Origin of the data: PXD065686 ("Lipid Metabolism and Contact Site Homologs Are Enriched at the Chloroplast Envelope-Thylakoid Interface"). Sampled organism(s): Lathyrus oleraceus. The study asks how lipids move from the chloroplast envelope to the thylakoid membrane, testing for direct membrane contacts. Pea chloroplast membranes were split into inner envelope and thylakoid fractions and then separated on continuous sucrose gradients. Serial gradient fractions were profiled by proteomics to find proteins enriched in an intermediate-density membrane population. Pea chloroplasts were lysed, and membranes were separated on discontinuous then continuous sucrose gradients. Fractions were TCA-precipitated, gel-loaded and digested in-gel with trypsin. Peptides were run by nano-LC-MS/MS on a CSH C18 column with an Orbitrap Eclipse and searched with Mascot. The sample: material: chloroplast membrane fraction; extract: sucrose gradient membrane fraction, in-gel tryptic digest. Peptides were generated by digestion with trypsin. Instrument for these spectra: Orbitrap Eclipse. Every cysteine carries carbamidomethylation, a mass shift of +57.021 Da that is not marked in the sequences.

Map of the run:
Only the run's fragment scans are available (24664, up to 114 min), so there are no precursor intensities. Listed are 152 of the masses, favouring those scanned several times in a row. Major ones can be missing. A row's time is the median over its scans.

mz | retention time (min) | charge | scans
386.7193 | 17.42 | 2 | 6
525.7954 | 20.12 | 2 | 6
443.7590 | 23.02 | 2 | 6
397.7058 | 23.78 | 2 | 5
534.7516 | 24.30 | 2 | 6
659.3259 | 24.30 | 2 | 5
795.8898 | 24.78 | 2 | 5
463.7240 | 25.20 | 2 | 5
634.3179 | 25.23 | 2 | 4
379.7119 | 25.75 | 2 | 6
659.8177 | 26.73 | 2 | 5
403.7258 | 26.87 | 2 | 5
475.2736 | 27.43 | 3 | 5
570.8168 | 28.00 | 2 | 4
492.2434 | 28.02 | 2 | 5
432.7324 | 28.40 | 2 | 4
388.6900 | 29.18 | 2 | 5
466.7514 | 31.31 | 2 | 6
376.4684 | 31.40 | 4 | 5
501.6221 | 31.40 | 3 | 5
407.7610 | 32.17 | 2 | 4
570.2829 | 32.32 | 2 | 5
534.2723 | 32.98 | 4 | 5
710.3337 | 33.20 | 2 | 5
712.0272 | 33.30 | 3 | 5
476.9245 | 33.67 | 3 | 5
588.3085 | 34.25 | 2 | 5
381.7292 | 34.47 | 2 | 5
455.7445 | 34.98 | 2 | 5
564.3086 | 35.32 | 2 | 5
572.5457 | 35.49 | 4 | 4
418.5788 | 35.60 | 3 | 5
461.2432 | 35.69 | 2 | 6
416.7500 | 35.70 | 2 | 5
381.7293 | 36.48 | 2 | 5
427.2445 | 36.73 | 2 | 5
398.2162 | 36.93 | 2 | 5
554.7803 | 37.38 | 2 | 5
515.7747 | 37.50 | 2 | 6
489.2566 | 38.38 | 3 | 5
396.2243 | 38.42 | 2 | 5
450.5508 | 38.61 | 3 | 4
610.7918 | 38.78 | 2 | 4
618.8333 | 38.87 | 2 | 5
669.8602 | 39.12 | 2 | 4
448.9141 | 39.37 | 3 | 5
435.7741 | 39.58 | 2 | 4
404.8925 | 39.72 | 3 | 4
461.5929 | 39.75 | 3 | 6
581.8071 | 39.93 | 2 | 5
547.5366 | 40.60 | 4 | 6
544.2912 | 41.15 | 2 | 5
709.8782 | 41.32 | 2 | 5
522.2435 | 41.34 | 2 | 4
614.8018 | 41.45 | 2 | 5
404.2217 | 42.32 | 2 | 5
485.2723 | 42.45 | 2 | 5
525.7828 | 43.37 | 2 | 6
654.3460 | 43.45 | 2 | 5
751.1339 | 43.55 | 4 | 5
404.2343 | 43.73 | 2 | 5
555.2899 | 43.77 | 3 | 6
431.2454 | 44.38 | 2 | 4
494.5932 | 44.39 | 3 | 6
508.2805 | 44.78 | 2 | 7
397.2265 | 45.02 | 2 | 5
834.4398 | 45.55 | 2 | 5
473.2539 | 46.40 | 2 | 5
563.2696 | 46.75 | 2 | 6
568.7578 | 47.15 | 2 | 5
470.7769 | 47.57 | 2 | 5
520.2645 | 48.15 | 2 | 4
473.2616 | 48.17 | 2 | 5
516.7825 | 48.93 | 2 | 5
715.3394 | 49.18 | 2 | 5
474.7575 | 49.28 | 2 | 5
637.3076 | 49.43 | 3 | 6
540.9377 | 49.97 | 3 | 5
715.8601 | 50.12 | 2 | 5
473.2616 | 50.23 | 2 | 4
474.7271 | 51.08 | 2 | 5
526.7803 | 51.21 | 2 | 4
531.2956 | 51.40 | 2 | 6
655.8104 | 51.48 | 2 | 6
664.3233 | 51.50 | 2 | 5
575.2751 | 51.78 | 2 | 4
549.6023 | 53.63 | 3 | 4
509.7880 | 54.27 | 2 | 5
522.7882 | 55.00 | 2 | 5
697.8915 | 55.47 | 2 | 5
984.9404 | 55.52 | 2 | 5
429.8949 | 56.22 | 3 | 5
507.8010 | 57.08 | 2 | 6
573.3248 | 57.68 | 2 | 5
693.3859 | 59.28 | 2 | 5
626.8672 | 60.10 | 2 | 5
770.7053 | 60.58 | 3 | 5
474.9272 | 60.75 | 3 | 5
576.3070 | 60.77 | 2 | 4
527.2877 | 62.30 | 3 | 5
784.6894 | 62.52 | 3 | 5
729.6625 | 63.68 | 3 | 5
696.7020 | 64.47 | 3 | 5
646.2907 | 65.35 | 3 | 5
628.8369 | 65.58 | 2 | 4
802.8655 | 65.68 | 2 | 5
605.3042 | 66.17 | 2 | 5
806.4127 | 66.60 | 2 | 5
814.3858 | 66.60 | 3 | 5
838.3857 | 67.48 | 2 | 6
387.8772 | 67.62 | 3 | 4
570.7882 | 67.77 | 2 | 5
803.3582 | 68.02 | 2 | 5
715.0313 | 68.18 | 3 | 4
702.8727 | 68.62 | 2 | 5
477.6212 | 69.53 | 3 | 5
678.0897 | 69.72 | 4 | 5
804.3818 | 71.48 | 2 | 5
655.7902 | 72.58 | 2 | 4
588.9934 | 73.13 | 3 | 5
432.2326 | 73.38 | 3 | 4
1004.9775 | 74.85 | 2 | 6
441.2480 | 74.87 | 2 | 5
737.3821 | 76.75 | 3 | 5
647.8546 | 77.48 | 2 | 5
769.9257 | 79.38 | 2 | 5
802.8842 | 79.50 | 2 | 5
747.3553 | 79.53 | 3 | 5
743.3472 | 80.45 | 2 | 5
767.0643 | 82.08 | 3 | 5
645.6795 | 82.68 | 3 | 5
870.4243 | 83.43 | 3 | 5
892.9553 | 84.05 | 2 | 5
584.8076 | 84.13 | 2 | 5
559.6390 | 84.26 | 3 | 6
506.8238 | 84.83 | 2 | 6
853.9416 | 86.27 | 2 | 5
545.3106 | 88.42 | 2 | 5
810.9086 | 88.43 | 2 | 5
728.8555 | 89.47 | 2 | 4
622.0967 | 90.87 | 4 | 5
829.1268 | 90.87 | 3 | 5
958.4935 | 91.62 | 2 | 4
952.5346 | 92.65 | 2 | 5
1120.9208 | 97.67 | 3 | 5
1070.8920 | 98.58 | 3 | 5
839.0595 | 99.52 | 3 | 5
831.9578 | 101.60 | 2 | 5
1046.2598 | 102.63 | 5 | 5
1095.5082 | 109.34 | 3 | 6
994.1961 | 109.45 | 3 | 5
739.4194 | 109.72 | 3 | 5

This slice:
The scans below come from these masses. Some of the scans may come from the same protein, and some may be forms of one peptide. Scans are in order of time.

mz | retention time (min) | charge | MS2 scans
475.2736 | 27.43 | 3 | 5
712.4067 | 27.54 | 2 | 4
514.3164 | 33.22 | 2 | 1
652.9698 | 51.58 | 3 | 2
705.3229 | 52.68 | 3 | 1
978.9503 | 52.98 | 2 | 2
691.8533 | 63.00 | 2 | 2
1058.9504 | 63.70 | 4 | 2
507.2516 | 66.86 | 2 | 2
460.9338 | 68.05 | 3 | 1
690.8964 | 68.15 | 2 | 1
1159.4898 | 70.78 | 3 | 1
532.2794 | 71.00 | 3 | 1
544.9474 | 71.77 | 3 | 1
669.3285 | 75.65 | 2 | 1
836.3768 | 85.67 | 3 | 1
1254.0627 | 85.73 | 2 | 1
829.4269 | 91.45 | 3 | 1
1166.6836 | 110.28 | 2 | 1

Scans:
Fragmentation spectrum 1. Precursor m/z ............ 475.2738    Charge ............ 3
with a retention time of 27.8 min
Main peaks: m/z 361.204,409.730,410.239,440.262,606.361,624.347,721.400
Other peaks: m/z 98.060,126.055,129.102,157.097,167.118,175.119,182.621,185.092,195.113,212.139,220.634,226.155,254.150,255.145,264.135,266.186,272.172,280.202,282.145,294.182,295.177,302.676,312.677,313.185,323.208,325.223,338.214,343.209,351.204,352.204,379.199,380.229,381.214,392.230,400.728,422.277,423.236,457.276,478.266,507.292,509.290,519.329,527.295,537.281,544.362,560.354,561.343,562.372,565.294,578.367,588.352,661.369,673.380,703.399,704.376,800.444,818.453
Suggested sequence: KPSPPVPPPSPAPR
Estimated probability: 99%
Interpreted peaks:
- b3++, 157.097
- int(PP-CO), 167.118
- y1, 175.119
- int(PS), 185.092
- int(PP), 195.113
- y4++, 220.634
- b2, 226.155
- b5++, 254.150
- y2-NH3, 255.145
- int(PSP-H2O), 264.135
- y2, 272.172
- int(PSP), 282.145
- int(PPV), 294.182
- b3-H2O, 295.177
- y6++, 312.677
- b3, 313.185
- y3, 343.209
- y7++, 361.204
- int(PSPP), 379.199
- int(SPPV), 381.214
- b4-H2O, 392.230
- y8-H2O++, 400.728
- y8++, 409.730
- b4, 410.239
- y4-NH3, 423.236
- y4, 440.262
- int(PSPPV), 478.266
- b5, 507.292
- y5, 527.295
- a6, 578.367
- b6-H2O, 588.352
- b6, 606.361
- y6, 624.347
- y7-NH3, 704.376
- y7, 721.400
- y8-H2O, 800.444
- y8, 818.453

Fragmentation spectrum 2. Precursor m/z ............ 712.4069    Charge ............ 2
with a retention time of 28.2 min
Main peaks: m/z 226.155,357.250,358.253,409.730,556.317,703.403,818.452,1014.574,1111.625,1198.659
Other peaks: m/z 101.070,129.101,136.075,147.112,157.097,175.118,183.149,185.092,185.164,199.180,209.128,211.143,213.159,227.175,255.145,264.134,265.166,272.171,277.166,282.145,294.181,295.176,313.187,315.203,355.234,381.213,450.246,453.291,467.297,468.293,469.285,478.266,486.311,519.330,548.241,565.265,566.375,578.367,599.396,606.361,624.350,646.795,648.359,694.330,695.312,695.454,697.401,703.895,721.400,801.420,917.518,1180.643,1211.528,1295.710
The same neutral mass as scan 1, in a different charge state and at about the same time. Recurring here: scan 1's b3, b6, y1, y2, y6, y7, y8 and y8++.
Suggested sequence: KPSPPVPPPSPAPR
Estimated probability: 99%
Interpreted peaks:
- int(PS-CO), 157.097
- y1, 175.118
- int(PS), 185.092
- b2-NH3, 209.128
- b2, 226.155
- y2-NH3, 255.145
- int(PSP-H2O), 264.134
- y2, 272.171
- int(PSP), 282.145
- int(PPV), 294.181
- b3-H2O, 295.176
- b3, 313.187
- int(SPPV), 381.213
- y8++, 409.730
- int(PSPPV), 478.266
- y11++, 556.317
- a6, 578.367
- b6, 606.361
- y6, 624.350
- y13++, 648.359
- parent-NH3++, 703.895
- y7, 721.400
- y8-NH3, 801.420
- y8, 818.452
- y9, 917.518
- y10, 1014.574
- y11, 1111.625
- y12-H2O, 1180.643
- y12, 1198.659
- y13, 1295.710

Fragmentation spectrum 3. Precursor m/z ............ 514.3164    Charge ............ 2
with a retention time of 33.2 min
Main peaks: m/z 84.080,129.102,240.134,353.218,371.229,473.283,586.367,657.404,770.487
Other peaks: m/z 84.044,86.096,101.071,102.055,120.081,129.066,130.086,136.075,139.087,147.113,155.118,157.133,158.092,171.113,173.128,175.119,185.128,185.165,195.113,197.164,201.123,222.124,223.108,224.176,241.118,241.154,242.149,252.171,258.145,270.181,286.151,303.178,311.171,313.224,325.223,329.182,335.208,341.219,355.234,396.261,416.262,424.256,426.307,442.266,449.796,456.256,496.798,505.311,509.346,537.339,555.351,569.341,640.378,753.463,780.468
Suggested sequence: EKLALGLQR
Estimated probability: 99%
Interpreted peaks:
- immonium E-H2O, 84.044
- immonium K-NH3, 84.080
- immonium L/I, 86.096
- immonium Q, 101.071
- a1, 102.055
- int(LA-CO), 157.133
- y1-NH3, 158.092
- int(LG), 171.113
- y1, 175.119
- int(LA), 185.128
- b2-H2O, 240.134
- b2-NH3, 241.118
- int(LQ), 242.149
- b2, 258.145
- y2-NH3, 286.151
- y2, 303.178
- int(KLA), 313.224
- b3-H2O, 353.218
- int(LALG), 355.234
- b3, 371.229
- y3, 416.262
- b4-H2O, 424.256
- int(KLAL), 426.307
- b4, 442.266
- y8++, 449.796
- y4-NH3, 456.256
- y4, 473.283
- parent-H2O++, 505.311
- b5-H2O, 537.339
- b5, 555.351
- y5-NH3, 569.341
- y5, 586.367
- y6-NH3, 640.378
- y6, 657.404
- y7-NH3, 753.463
- y7, 770.487

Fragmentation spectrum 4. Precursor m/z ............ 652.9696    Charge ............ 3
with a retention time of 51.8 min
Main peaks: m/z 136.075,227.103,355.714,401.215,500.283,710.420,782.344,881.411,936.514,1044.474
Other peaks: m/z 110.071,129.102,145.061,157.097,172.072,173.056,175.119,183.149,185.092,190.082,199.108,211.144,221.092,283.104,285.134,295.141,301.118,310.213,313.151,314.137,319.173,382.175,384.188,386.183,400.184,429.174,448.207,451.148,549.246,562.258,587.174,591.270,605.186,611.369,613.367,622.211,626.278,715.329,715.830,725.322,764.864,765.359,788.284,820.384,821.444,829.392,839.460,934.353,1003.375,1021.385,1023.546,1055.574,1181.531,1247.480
Suggested sequence: YGDDGNPSQSPEPLVPER
Estimated probability: 99%
Interpreted peaks:
- immonium Y, 136.075
- int(GD-CO), 145.061
- int(PS-CO), 157.097
- int(GN), 172.072
- int(GD), 173.056
- y1, 175.119
- int(PL-CO), 183.149
- int(PS), 185.092
- int(PE-CO), 199.108
- int(PL), 211.144
- b2, 221.092
- int(PE), 227.103
- int(PSQ-H2O), 295.141
- int(PLV), 310.213
- int(PSQ), 313.151
- int(SPE), 314.137
- y6++, 355.714
- y3-NH3, 384.188
- int(PSQS), 400.184
- y3, 401.215
- b4, 451.148
- y4, 500.283
- b6-NH3, 605.186
- y5, 613.367
- b6, 622.211
- int(PSQSPE), 626.278
- y6, 710.420
- b8-H2O, 788.284
- y7-H2O, 821.444
- y7, 839.460
- b9, 934.353
- y8, 936.514
- b10-H2O, 1003.375
- b10, 1021.385
- y9, 1023.546
- b12, 1247.480

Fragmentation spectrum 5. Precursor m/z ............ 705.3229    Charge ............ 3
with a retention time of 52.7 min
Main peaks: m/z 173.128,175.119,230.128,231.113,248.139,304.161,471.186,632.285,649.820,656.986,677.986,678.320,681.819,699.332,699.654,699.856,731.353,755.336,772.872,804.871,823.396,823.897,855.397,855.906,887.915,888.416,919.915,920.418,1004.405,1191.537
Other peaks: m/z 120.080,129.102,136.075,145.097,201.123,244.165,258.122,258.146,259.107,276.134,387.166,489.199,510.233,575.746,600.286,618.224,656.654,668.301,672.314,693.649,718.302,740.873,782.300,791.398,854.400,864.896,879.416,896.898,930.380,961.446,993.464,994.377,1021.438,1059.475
Suggested sequence: QFETM(+15.99)VVLRPDM(+15.99)SEDER
Estimated probability: 99%
Interpreted peaks:
- immonium F, 120.080
- y1, 175.119
- a2, 248.139
- b2-H2O, 258.122
- b2-NH3, 259.107
- b2, 276.134
- y2, 304.161
- b3-H2O, 387.166
- b4-NH3, 489.199
- y9++, 575.746
- y10-CH4SO++, 600.286
- y10++, 632.285
- y11-CH4SO++, 649.820
- y11++, 681.819
- parent-NH3+++, 699.654
- y6-CH4SO, 718.302
- y12++, 731.353
- y13-CH4SO++, 772.872
- y6, 782.300
- y13++, 804.871
- y14-CH4SO++, 823.396
- y14-CH4SO++ isotope, 823.897
- y14++, 855.397
- y14++ isotope, 855.906
- y15-CH4SO++, 887.915
- y15-CH4SO++ isotope, 888.416
- b15-H2O++, 896.898
- y15++, 919.915
- y15++ isotope, 920.418
- y8-CH4SO, 930.380
- y8, 994.377

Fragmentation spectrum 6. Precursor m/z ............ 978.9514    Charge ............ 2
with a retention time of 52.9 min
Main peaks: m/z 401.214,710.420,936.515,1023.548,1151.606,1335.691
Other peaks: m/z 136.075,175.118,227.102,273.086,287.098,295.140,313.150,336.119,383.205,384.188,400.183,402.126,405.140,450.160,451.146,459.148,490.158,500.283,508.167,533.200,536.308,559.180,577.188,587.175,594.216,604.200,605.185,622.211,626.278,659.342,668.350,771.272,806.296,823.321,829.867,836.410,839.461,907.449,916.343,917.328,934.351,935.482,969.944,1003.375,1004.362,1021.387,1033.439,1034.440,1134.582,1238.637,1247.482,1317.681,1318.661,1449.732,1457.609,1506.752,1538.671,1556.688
The same neutral mass as scan 4, in a different charge state. Shared peaks include that scan's b12, y1, y3, y4, y6, y7, y8 and y9.
Suggested sequence: YGDDGNPSQSPEPLVPER
Estimated probability: 99%
Interpreted peaks:
- immonium Y, 136.075
- y1, 175.118
- int(PE), 227.102
- int(DGN), 287.098
- int(PSQ-H2O), 295.140
- int(PSQ), 313.150
- b3, 336.119
- y3-H2O, 383.205
- y3-NH3, 384.188
- int(PSQS), 400.183
- y3, 401.214
- int(DDGN), 402.126
- b4, 451.146
- b5-H2O, 490.158
- y4, 500.283
- b5, 508.167
- int(PEPLV), 536.308
- a6, 594.216
- b6-H2O, 604.200
- b6-NH3, 605.185
- b6, 622.211
- int(PSQSPE), 626.278
- y12-H2O++, 659.342
- y12++, 668.350
- y6, 710.420
- b8, 806.296
- y7, 839.461
- b9-H2O, 916.343
- b9-NH3, 917.328
- b9, 934.351
- y8, 936.515
- parent-H2O++, 969.944
- b10-H2O, 1003.375
- b10-NH3, 1004.362
- b10, 1021.387
- y9, 1023.548
- y10-NH3, 1134.582
- y10, 1151.606
- y11, 1238.637
- b12, 1247.482
- y12-H2O, 1317.681
- y12-NH3, 1318.661
- y12, 1335.691
- y13, 1449.732
- b14, 1457.609
- y14, 1506.752
- b15-H2O, 1538.671
- b15, 1556.688

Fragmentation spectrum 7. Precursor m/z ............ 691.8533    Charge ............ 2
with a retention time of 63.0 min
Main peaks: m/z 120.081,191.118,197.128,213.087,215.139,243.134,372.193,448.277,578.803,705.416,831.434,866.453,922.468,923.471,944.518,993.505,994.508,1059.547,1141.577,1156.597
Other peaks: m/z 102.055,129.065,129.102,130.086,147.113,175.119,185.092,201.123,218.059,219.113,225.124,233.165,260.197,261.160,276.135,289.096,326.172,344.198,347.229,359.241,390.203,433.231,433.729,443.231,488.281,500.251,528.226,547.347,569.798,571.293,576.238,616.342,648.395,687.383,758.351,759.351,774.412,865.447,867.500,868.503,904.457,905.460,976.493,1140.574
Suggested sequence: ELFAGCGTVTSIK
Estimated probability: 99%
Interpreted peaks:
- a1, 102.055
- immonium F, 120.081
- y1-H2O, 129.102
- y1-NH3, 130.086
- y1, 147.113
- int(FA-CO), 191.118
- int(TV), 201.123
- a2, 215.139
- int(GC), 218.059
- int(FA), 219.113
- b2-H2O, 225.124
- int(LF-CO), 233.165
- b2, 243.134
- y2, 260.197
- int(LF), 261.160
- int(FAG), 276.135
- int(AGC), 289.096
- y3, 347.229
- b3-H2O, 372.193
- b3, 390.203
- y8++, 433.231
- y8++ isotope, 433.729
- b4-H2O, 443.231
- y4, 448.277
- b5-H2O, 500.251
- y5, 547.347
- y6, 648.395
- y7, 705.416
- y8, 865.447
- y9-H2O, 904.457
- y9, 922.468
- y10, 993.505
- y11, 1140.574
Further peaks fit a co-eluting peptide: AGVPDLGSAQELAR (2+), giving b2 129.065, y1 175.119, y3 359.241, y4 488.281, y5 616.342, y6 687.383, y7 774.412, y8 831.434, y9 944.518, y10 1059.547, y11 1156.597

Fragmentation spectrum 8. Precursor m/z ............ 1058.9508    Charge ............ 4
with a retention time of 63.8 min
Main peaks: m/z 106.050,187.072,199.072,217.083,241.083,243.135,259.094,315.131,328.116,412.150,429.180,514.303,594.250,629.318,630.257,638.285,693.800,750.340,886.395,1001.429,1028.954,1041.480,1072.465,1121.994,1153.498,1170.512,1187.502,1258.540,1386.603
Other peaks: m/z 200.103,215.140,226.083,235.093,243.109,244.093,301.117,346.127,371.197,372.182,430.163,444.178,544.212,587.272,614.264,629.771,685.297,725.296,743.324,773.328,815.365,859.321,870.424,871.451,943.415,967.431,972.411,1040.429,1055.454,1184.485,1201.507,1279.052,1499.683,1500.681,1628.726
Suggested sequence: AENEGEKQDADAQLEGENQNADAQLEGENQDADTQLEES
Estimated probability: 90%
Interpreted peaks:
- y1, 106.050
- int(EG), 187.072
- int(AQ), 200.103
- int(LE-CO), 215.140
- y2-H2O, 217.083
- int(EN-H2O), 226.083
- y2, 235.093
- int(EE-H2O), 241.083
- int(NQ), 243.109
- int(LE), 243.135
- int(EN), 244.093
- int(EE), 259.094
- int(NEG), 301.117
- b3, 315.131
- y3-H2O, 346.127
- int(QLE), 371.197
- int(LEE), 372.182
- int(GENQ), 429.180
- int(ENEG), 430.163
- b4, 444.178
- y5-H2O, 587.272
- b11++, 594.250
- b12++, 629.771
- b13-NH3++, 685.297
- b13++, 693.800
- b14++, 750.340
- b8, 886.395
- b9, 1001.429
- b19++, 1028.954
- b10-NH3, 1055.454
- b10, 1072.465
- b22-NH3++, 1170.512
- b11, 1187.502
- b12, 1258.540
- b13, 1386.603
- b14, 1499.683
- b14 isotope, 1500.681
- b15, 1628.726

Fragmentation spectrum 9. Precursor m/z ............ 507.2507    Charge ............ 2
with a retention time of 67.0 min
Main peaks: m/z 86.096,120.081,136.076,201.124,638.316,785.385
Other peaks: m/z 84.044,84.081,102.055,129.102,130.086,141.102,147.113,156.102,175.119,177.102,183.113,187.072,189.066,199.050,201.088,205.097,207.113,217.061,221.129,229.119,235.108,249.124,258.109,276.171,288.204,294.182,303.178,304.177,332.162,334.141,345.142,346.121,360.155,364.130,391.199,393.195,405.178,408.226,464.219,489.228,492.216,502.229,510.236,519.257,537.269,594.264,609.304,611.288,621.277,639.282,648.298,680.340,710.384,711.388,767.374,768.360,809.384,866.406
Suggested sequence: DIFTENFK
Estimated probability: 99%
Interpreted peaks:
- immonium E-H2O, 84.044
- immonium K-NH3, 84.081
- immonium L/I, 86.096
- immonium E, 102.055
- immonium F, 120.081
- y1-H2O, 129.102
- y1-NH3, 130.086
- y1, 147.113
- a2, 201.124
- int(FT-CO), 221.129
- b2, 229.119
- int(FT), 249.124
- y2-H2O, 276.171
- y2, 294.182
- int(TEN), 345.142
- y3-NH3, 391.199
- y6++, 393.195
- y3, 408.226
- y4-H2O, 519.257
- y4, 537.269
- y5, 638.316
- y6-H2O, 767.374
- y6-NH3, 768.360
- y6, 785.385

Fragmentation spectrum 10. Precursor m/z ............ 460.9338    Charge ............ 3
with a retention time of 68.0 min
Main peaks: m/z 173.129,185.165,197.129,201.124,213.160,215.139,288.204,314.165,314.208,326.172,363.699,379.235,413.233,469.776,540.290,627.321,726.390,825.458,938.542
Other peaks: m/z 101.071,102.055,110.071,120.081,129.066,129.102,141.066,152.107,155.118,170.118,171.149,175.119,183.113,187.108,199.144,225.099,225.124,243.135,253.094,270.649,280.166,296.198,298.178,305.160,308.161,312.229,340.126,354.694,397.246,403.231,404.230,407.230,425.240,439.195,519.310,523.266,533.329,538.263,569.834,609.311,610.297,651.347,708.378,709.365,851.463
Suggested sequence: ELTVLVVSHDLR
Estimated probability: 99%
Interpreted peaks:
- a1, 102.055
- immonium H, 110.071
- int(VV-CO), 171.149
- int(TV-CO), 173.129
- y1, 175.119
- int(TV-H2O), 183.113
- int(VL-CO), 185.165
- int(VS), 187.108
- int(VV), 199.144
- int(TV), 201.124
- int(VL), 213.160
- a2, 215.139
- int(SH), 225.099
- b2-H2O, 225.124
- b2, 243.135
- int(HD), 253.094
- y4++, 270.649
- y2, 288.204
- int(LTV-H2O), 296.198
- y5-H2O++, 305.160
- int(VLV), 312.229
- y5++, 314.165
- int(LTV), 314.208
- b3-H2O, 326.172
- int(SHD), 340.126
- y6-H2O++, 354.694
- y6++, 363.699
- y3, 403.231
- y7-H2O++, 404.230
- y7++, 413.233
- b4-H2O, 425.240
- int(VSHD), 439.195
- y8++, 469.776
- y9++, 519.310
- y4-NH3, 523.266
- y4, 540.290
- y10++, 569.834
- y5-H2O, 609.311
- y5-NH3, 610.297
- y5, 627.321
- y6-H2O, 708.378
- y6-NH3, 709.365
- y6, 726.390
- y7, 825.458
- y8, 938.542

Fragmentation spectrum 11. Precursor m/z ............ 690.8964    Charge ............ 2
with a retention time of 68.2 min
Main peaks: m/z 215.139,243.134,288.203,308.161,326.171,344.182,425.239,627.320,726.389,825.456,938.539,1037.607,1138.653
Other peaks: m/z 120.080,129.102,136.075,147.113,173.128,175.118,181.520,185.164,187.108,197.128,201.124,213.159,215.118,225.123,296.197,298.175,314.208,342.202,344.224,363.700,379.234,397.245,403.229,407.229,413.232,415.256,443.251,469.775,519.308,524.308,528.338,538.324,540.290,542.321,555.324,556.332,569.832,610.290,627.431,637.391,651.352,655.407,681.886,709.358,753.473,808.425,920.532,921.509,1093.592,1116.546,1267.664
The same neutral mass as scan 10, in a different charge state and at about the same time. Shared peaks include that scan's y6, y6++, y7, y7++, y8, y8++, y9++ and y10++.
Suggested sequence: ELTVLVVSHDLR
Estimated probability: 99%
Interpreted peaks:
- int(TV-CO), 173.128
- y1, 175.118
- int(VL-CO), 185.164
- int(VS), 187.108
- int(TV), 201.124
- int(VL), 213.159
- a2, 215.139
- b2-H2O, 225.123
- b2, 243.134
- y2, 288.203
- int(LTV-H2O), 296.197
- int(LTV), 314.208
- b3-H2O, 326.171
- b3, 344.182
- y6++, 363.700
- y3, 403.229
- y7++, 413.232
- a4, 415.256
- b4-H2O, 425.239
- b4, 443.251
- y8++, 469.775
- y9++, 519.308
- a5, 528.338
- b5-H2O, 538.324
- y4, 540.290
- b5, 556.332
- y10++, 569.832
- y5-NH3, 610.290
- y5, 627.320
- b6-H2O, 637.391
- b6, 655.407
- parent-H2O++, 681.886
- y6-NH3, 709.358
- y6, 726.389
- y7-NH3, 808.425
- y7, 825.456
- y8-H2O, 920.532
- y8-NH3, 921.509
- y8, 938.539
- y9, 1037.607
- b10, 1093.592
- y10, 1138.653

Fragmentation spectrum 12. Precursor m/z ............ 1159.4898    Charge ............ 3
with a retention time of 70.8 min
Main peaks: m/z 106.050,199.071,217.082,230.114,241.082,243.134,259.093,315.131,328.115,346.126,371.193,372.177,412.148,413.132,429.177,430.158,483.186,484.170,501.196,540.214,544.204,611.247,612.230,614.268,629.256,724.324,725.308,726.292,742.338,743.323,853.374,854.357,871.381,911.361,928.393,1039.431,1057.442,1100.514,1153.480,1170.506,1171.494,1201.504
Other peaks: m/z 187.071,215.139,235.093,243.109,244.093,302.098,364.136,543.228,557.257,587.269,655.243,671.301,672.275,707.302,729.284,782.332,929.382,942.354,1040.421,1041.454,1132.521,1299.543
Suggested sequence: QDADAQLEGENQNADAQLEGENQDADTQLEES with an M+1 precursor
Estimated probability: 90%
Interpreted peaks:
- y1, 106.050
- int(DA), 187.071
- int(LE-CO), 215.139
- y2-H2O, 217.082
- int(TQ), 230.114
- y2, 235.093
- int(EE-H2O), 241.082
- int(NQ), 243.109
- int(LE), 243.134
- b2, 244.093
- int(EE), 259.093
- int(DAD), 302.098
- b3, 315.131
- y3-H2O, 346.126
- y3, 364.136
- int(QLE), 371.193
- int(LEE), 372.177
- b4-H2O, 412.148
- b4-NH3, 413.132
- int(GENQ), 429.177
- b4, 430.158
- b5-H2O, 483.186
- b5-NH3, 484.170
- b5, 501.196
- y5-H2O, 587.269
- b6-H2O, 611.247
- b6-NH3, 612.230
- b6, 629.256
- b7-H2O, 724.324
- b7-NH3, 725.308
- b7, 742.338
- b8-H2O, 853.374
- b8-NH3, 854.357
- b8, 871.381
- b9, 928.393
- b10-H2O, 1039.431
- b10-NH3, 1040.421
- b10, 1057.442
- parent-NH3+++, 1153.480
- b11, 1171.494
- b12, 1299.543

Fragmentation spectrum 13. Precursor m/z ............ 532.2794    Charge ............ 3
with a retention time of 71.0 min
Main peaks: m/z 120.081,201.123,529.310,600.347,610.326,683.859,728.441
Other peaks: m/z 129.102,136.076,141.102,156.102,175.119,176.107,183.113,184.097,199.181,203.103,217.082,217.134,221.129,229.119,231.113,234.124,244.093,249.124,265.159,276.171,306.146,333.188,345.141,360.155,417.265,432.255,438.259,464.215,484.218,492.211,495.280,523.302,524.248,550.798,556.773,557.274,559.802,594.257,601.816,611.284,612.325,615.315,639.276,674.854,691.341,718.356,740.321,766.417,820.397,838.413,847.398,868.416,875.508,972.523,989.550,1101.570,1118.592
Relative to scan 9, the neutral mass is about 581.33 Da heavier. Recurring here: scan 9's b2. Moved by the same mass, divided by the ion's charge: that scan's y1 to 728.441 (y7 here), y2 to 875.508 (y8 here), y3 to 989.550 (y9 here), y4 to 1118.592 (y10 here), y6++ to 683.859 (y12++ here).
Suggested sequence: DIFTENFKAPVSAR
Estimated probability: 99%
Interpreted peaks:
- immonium F, 120.081
- y1, 175.119
- a2, 201.123
- int(FT-CO), 221.129
- b2, 229.119
- int(FT-H2O), 231.113
- int(EN), 244.093
- int(FT), 249.124
- y5++, 265.159
- int(FK), 276.171
- y3, 333.188
- int(TEN), 345.141
- y4, 432.255
- y8++, 438.259
- int(FTEN), 492.211
- y9++, 495.280
- y5, 529.310
- y10-H2O++, 550.798
- y10++, 559.802
- y6, 600.347
- y11-NH3++, 601.816
- y11++, 610.326
- y12-H2O++, 674.854
- y12++, 683.859
- y7, 728.441
- y8, 875.508
- y9-NH3, 972.523
- y9, 989.550
- y10-NH3, 1101.570
- y10, 1118.592

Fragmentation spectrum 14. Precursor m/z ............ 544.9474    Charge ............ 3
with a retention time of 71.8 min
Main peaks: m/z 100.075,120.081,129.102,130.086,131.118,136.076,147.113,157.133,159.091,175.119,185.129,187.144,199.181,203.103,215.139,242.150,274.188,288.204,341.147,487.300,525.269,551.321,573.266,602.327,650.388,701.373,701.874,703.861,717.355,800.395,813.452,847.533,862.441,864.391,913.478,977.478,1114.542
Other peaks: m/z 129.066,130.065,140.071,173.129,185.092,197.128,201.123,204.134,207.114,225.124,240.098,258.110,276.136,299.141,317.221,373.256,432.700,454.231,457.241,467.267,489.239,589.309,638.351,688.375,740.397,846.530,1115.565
Suggested sequence: ALEQTLLM(+15.99)DDNVVR
Estimated probability: 99%
Interpreted peaks:
- a2, 157.133
- y1, 175.119
- b2, 185.129
- y2, 274.188
- y3, 373.256
- y7++, 432.700
- y8-CH4SO++, 457.241
- y4, 487.300
- y8++, 489.239
- b5-H2O, 525.269
- y5, 602.327
- b6-H2O, 638.351
- y6, 717.355
- y7-CH4SO, 800.395
- y7, 864.391
- y8-CH4SO, 913.478
- y8, 977.478

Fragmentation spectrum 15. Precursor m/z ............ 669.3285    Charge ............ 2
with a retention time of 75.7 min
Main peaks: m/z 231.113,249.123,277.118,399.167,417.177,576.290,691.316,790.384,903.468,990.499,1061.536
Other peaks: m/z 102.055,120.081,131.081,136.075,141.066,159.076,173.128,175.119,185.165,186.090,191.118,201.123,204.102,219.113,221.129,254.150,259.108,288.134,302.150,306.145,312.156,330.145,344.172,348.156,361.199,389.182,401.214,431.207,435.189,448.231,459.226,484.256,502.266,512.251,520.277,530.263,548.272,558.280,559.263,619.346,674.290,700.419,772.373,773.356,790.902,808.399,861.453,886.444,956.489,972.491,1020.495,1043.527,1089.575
Suggested sequence: EFASLVDQSWR
Estimated probability: 99%
Interpreted peaks:
- a1, 102.055
- immonium F, 120.081
- int(AS-CO), 131.081
- int(AS-H2O), 141.066
- int(AS), 159.076
- int(SL-CO), 173.128
- y1, 175.119
- int(FA-CO), 191.118
- int(SL), 201.123
- int(FA), 219.113
- a2, 249.123
- b2-H2O, 259.108
- b2, 277.118
- int(FAS-H2O), 288.134
- int(FAS), 306.145
- b3-H2O, 330.145
- y2-NH3, 344.172
- b3, 348.156
- y2, 361.199
- b4-H2O, 417.177
- y3-NH3, 431.207
- b4, 435.189
- y3, 448.231
- a5, 520.277
- b5-H2O, 530.263
- b5, 548.272
- y4-H2O, 558.280
- y4-NH3, 559.263
- y4, 576.290
- y5-NH3, 674.290
- y5, 691.316
- y6-H2O, 772.373
- y6-NH3, 773.356
- y6, 790.384
- y7-NH3, 886.444
- y7, 903.468
- y8-H2O, 972.491
- y8, 990.499
- y9-H2O, 1043.527
- y9, 1061.536

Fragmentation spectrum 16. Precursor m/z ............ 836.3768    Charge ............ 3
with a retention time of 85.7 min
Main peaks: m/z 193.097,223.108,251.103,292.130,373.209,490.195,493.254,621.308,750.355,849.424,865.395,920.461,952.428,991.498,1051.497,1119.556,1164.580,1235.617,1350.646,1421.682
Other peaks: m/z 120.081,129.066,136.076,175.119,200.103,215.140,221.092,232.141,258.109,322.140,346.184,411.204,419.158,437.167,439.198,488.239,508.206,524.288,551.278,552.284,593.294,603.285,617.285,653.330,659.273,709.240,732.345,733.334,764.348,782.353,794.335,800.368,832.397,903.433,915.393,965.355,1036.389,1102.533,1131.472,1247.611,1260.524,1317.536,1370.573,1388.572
Suggested sequence: GYAFLTM(+15.99)DSEEGAQAAVEQFNGR
Estimated probability: 99%
Interpreted peaks:
- immonium F, 120.081
- int(GA), 129.066
- immonium Y, 136.076
- y1, 175.119
- a2, 193.097
- int(AQ), 200.103
- int(LT), 215.140
- b2, 221.092
- y2, 232.141
- int(EQ), 258.109
- b3, 292.130
- y3, 346.184
- a4, 411.204
- b4, 439.198
- y4, 493.254
- a5, 524.288
- y10-H2O++, 551.278
- b5, 552.284
- y5, 621.308
- b6, 653.330
- y6-H2O, 732.345
- y6-NH3, 733.334
- y6, 750.355
- b7-H2O, 782.353
- b7, 800.368
- y7-NH3, 832.397
- y7, 849.424
- y8-NH3, 903.433
- b8, 915.393
- y8, 920.461
- y9, 991.498
- y10-NH3, 1102.533
- y10, 1119.556
- b10, 1131.472
- y12, 1247.611
- b12, 1317.536
- b13, 1388.572

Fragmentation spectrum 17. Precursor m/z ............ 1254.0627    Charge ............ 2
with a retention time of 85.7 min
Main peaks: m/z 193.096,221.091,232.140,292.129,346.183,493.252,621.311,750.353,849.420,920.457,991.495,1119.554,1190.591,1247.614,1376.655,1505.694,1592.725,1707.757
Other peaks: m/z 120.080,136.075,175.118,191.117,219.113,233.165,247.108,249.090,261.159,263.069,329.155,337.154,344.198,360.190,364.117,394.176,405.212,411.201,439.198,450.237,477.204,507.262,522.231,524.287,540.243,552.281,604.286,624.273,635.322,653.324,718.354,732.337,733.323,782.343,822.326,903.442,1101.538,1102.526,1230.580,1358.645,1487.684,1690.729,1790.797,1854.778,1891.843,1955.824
The same neutral mass as scan 16, at another charge and at about the same time. Recurring here: scan 16's y4, y5, y6, y7, y8, y9, y10 and y12.
Suggested sequence: GYAFLTM(+15.99)DSEEGAQAAVEQFNGR
Estimated probability: 99%
Interpreted peaks:
- immonium F, 120.080
- immonium Y, 136.075
- y1, 175.118
- int(AF-CO), 191.117
- a2, 193.096
- int(AF), 219.113
- b2, 221.091
- y2, 232.140
- int(FL-CO), 233.165
- int(TM(+15.99)), 249.090
- int(FL), 261.159
- int(M(+15.99)D), 263.069
- b3, 292.129
- y3-NH3, 329.155
- y3, 346.183
- int(TM(+15.99)D), 364.117
- a4, 411.201
- b4, 439.198
- int(LTM(+15.99)D), 477.204
- y4, 493.252
- a5, 524.287
- b5, 552.281
- y5-NH3, 604.286
- y5, 621.311
- b6-H2O, 635.322
- b6, 653.324
- y6-H2O, 732.337
- y6-NH3, 733.323
- y6, 750.353
- y7, 849.420
- y8, 920.457
- y9, 991.495
- y10-H2O, 1101.538
- y10-NH3, 1102.526
- y10, 1119.554
- y11, 1190.591
- y12-NH3, 1230.580
- y12, 1247.614
- y13-H2O, 1358.645
- y13, 1376.655
- y14-H2O, 1487.684
- y14, 1505.694
- y15, 1592.725
- y16-NH3, 1690.729
- y16, 1707.757
- y17-CH4SO, 1790.797
- y17, 1854.778
- y18-CH4SO, 1891.843
- y18, 1955.824

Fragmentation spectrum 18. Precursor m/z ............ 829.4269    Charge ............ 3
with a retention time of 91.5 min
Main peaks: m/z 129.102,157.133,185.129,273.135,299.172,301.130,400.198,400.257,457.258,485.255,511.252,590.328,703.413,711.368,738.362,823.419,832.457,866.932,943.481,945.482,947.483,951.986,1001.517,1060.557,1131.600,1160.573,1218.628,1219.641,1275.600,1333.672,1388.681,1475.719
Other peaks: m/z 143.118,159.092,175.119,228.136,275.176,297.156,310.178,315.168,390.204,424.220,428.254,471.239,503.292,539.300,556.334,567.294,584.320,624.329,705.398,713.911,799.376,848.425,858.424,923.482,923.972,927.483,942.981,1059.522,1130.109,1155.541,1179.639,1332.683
Suggested sequence: AINWVGLSGISLDTNPHSLSGGYK
Estimated probability: 99%
Interpreted peaks:
- y1-H2O, 129.102
- a2, 157.133
- immonium W, 159.092
- b2, 185.129
- int(IN), 228.136
- int(NW-CO), 273.135
- b3, 299.172
- int(NW), 301.130
- y2, 310.178
- int(GLSG), 315.168
- int(NWV), 400.198
- y4, 424.220
- a4, 457.258
- b4, 485.255
- y5, 511.252
- b5-NH3, 567.294
- b5, 584.320
- y7, 711.368
- y14++, 738.362
- y16++, 823.419
- y8, 848.425
- y17-NH3++, 858.424
- y17++, 866.932
- y18++, 923.482
- y19-H2O++, 942.981
- y19-H2O++ isotope, 943.481
- y9, 945.482
- y19++, 951.986
- y20++, 1001.517
- y10, 1059.522
- y11, 1160.573
- y12, 1275.600
- y13, 1388.681
- y14, 1475.719
Further peaks fit a co-eluting peptide: KVLSNKIEQLNSAIDEISSQLR (3+), giving y1 175.119, y4 503.292, y5 590.328, y6 703.413, y7 832.457, y8 947.483, y10 1131.600, y11 1218.628, y12 1332.683

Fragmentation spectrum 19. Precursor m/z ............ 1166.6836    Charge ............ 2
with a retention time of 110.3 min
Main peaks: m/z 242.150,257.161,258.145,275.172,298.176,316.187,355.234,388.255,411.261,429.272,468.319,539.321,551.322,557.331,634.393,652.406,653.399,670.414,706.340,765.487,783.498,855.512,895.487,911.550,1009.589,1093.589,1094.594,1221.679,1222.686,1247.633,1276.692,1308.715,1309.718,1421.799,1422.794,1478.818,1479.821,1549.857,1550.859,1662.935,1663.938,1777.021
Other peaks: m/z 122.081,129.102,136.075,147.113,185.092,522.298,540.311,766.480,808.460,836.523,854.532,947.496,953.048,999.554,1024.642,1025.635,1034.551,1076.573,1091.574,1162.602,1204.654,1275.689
Suggested sequence: TTLLQLLAGISKPTSGSIYIQK
Estimated probability: 99%
Interpreted peaks:
- y1-H2O, 129.102
- immonium Y, 136.075
- y1, 147.113
- b2-H2O, 185.092
- int(LQ), 242.150
- y2-H2O, 257.161
- y2-NH3, 258.145
- y2, 275.172
- b3-H2O, 298.176
- b3, 316.187
- int(LLQ), 355.234
- y3, 388.255
- b4-H2O, 411.261
- b4, 429.272
- int(LLQL), 468.319
- b5-H2O, 539.321
- y4, 551.322
- b5, 557.331
- b6-H2O, 652.406
- b6, 670.414
- b7-H2O, 765.487
- b7, 783.498
- y7, 808.460
- b8-H2O, 836.523
- b8, 854.532
- y8, 895.487
- b9, 911.550
- b10, 1024.642
- y10, 1093.589
- y10 isotope, 1094.594
- y11-NH3, 1204.654
- y11, 1221.679
- y11 isotope, 1222.686
- y12, 1308.715
- y12 isotope, 1309.718
- y13, 1421.799
- y13 isotope, 1422.794
- y14, 1478.818
- y14 isotope, 1479.821
- y15, 1549.857
- y16, 1662.935

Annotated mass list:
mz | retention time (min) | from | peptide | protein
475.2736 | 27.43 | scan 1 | KPSPPVPPPSPAPR | RRM domain-containing protein (A0A9D4YED9)
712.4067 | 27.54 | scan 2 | KPSPPVPPPSPAPR | RRM domain-containing protein (A0A9D4YED9)
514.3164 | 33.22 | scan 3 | EKLALGLQR | ABC transporter I member 11 (A0A9D4Y1D5)
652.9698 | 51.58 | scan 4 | YGDDGNPSQSPEPLVPER | ABC transporter I member 11 (A0A9D4Y1D5)
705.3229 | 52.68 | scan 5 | QFETM(+15.99)VVLRPDM(+15.99)SEDER | 40S ribosomal protein S6 (A0A9D4ZS65)
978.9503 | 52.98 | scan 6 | YGDDGNPSQSPEPLVPER | ABC transporter I member 11 (A0A9D4Y1D5)
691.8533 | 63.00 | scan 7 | ELFAGCGTVTSIK | RRM domain-containing protein (A0A9D4YED9)
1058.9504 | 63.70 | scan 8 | AENEGEKQDADAQLEGENQNADAQLEGENQDADTQLEES | RRM domain-containing protein (A0A9D4YED9)
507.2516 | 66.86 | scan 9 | DIFTENFK | RRM domain-containing protein (A0A9D4YED9)
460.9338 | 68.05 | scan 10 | ELTVLVVSHDLR | ABC transporter I member 11 (A0A9D4Y1D5)
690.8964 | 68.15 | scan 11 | ELTVLVVSHDLR | ABC transporter I member 11 (A0A9D4Y1D5)
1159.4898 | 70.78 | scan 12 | QDADAQLEGENQNADAQLEGENQDADTQLEES with an M+1 precursor | RRM domain-containing protein (A0A9D4YED9)
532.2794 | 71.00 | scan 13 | DIFTENFKAPVSAR | RRM domain-containing protein (A0A9D4YED9)
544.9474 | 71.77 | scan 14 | ALEQTLLM(+15.99)DDNVVR | 40S ribosomal protein S6 (A0A9D4ZS65)
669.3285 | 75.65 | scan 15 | EFASLVDQSWR | ABC transporter I member 11 (A0A9D4Y1D5)
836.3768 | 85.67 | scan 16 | GYAFLTM(+15.99)DSEEGAQAAVEQFNGR | RRM domain-containing protein (A0A9D4YED9)
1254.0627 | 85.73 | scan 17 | GYAFLTM(+15.99)DSEEGAQAAVEQFNGR | RRM domain-containing protein (A0A9D4YED9)
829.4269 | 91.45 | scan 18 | AINWVGLSGISLDTNPHSLSGGYK | ABC transporter I member 11 (A0A9D4Y1D5)
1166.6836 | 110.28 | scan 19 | TTLLQLLAGISKPTSGSIYIQK | ABC transporter I member 11 (A0A9D4Y1D5)

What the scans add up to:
- Scans 1, 2, 7, 8, 9, 12, 13, 16 and 17: 7 peptides of RRM domain-containing protein (KIW84_023984, A0A9D4YED9). These scans cover residues 105-117, 128-150, 167-180, 202-215 and 267-305 of its 305 residues.
- Scans 3, 4, 6, 10, 11, 15, 18 and 19: 6 peptides of ABC transporter I member 11 (KIW84_035469, A0A9D4Y1D5). These scans cover residues 107-146, 182-214 and 257-279 of its 293 residues.
- Scans 5 and 14: 2 peptides of 40S ribosomal protein S6 (KIW84_070690, A0A9D4ZS65). These scans cover residues 133-149 and 213-226 of its 237 residues.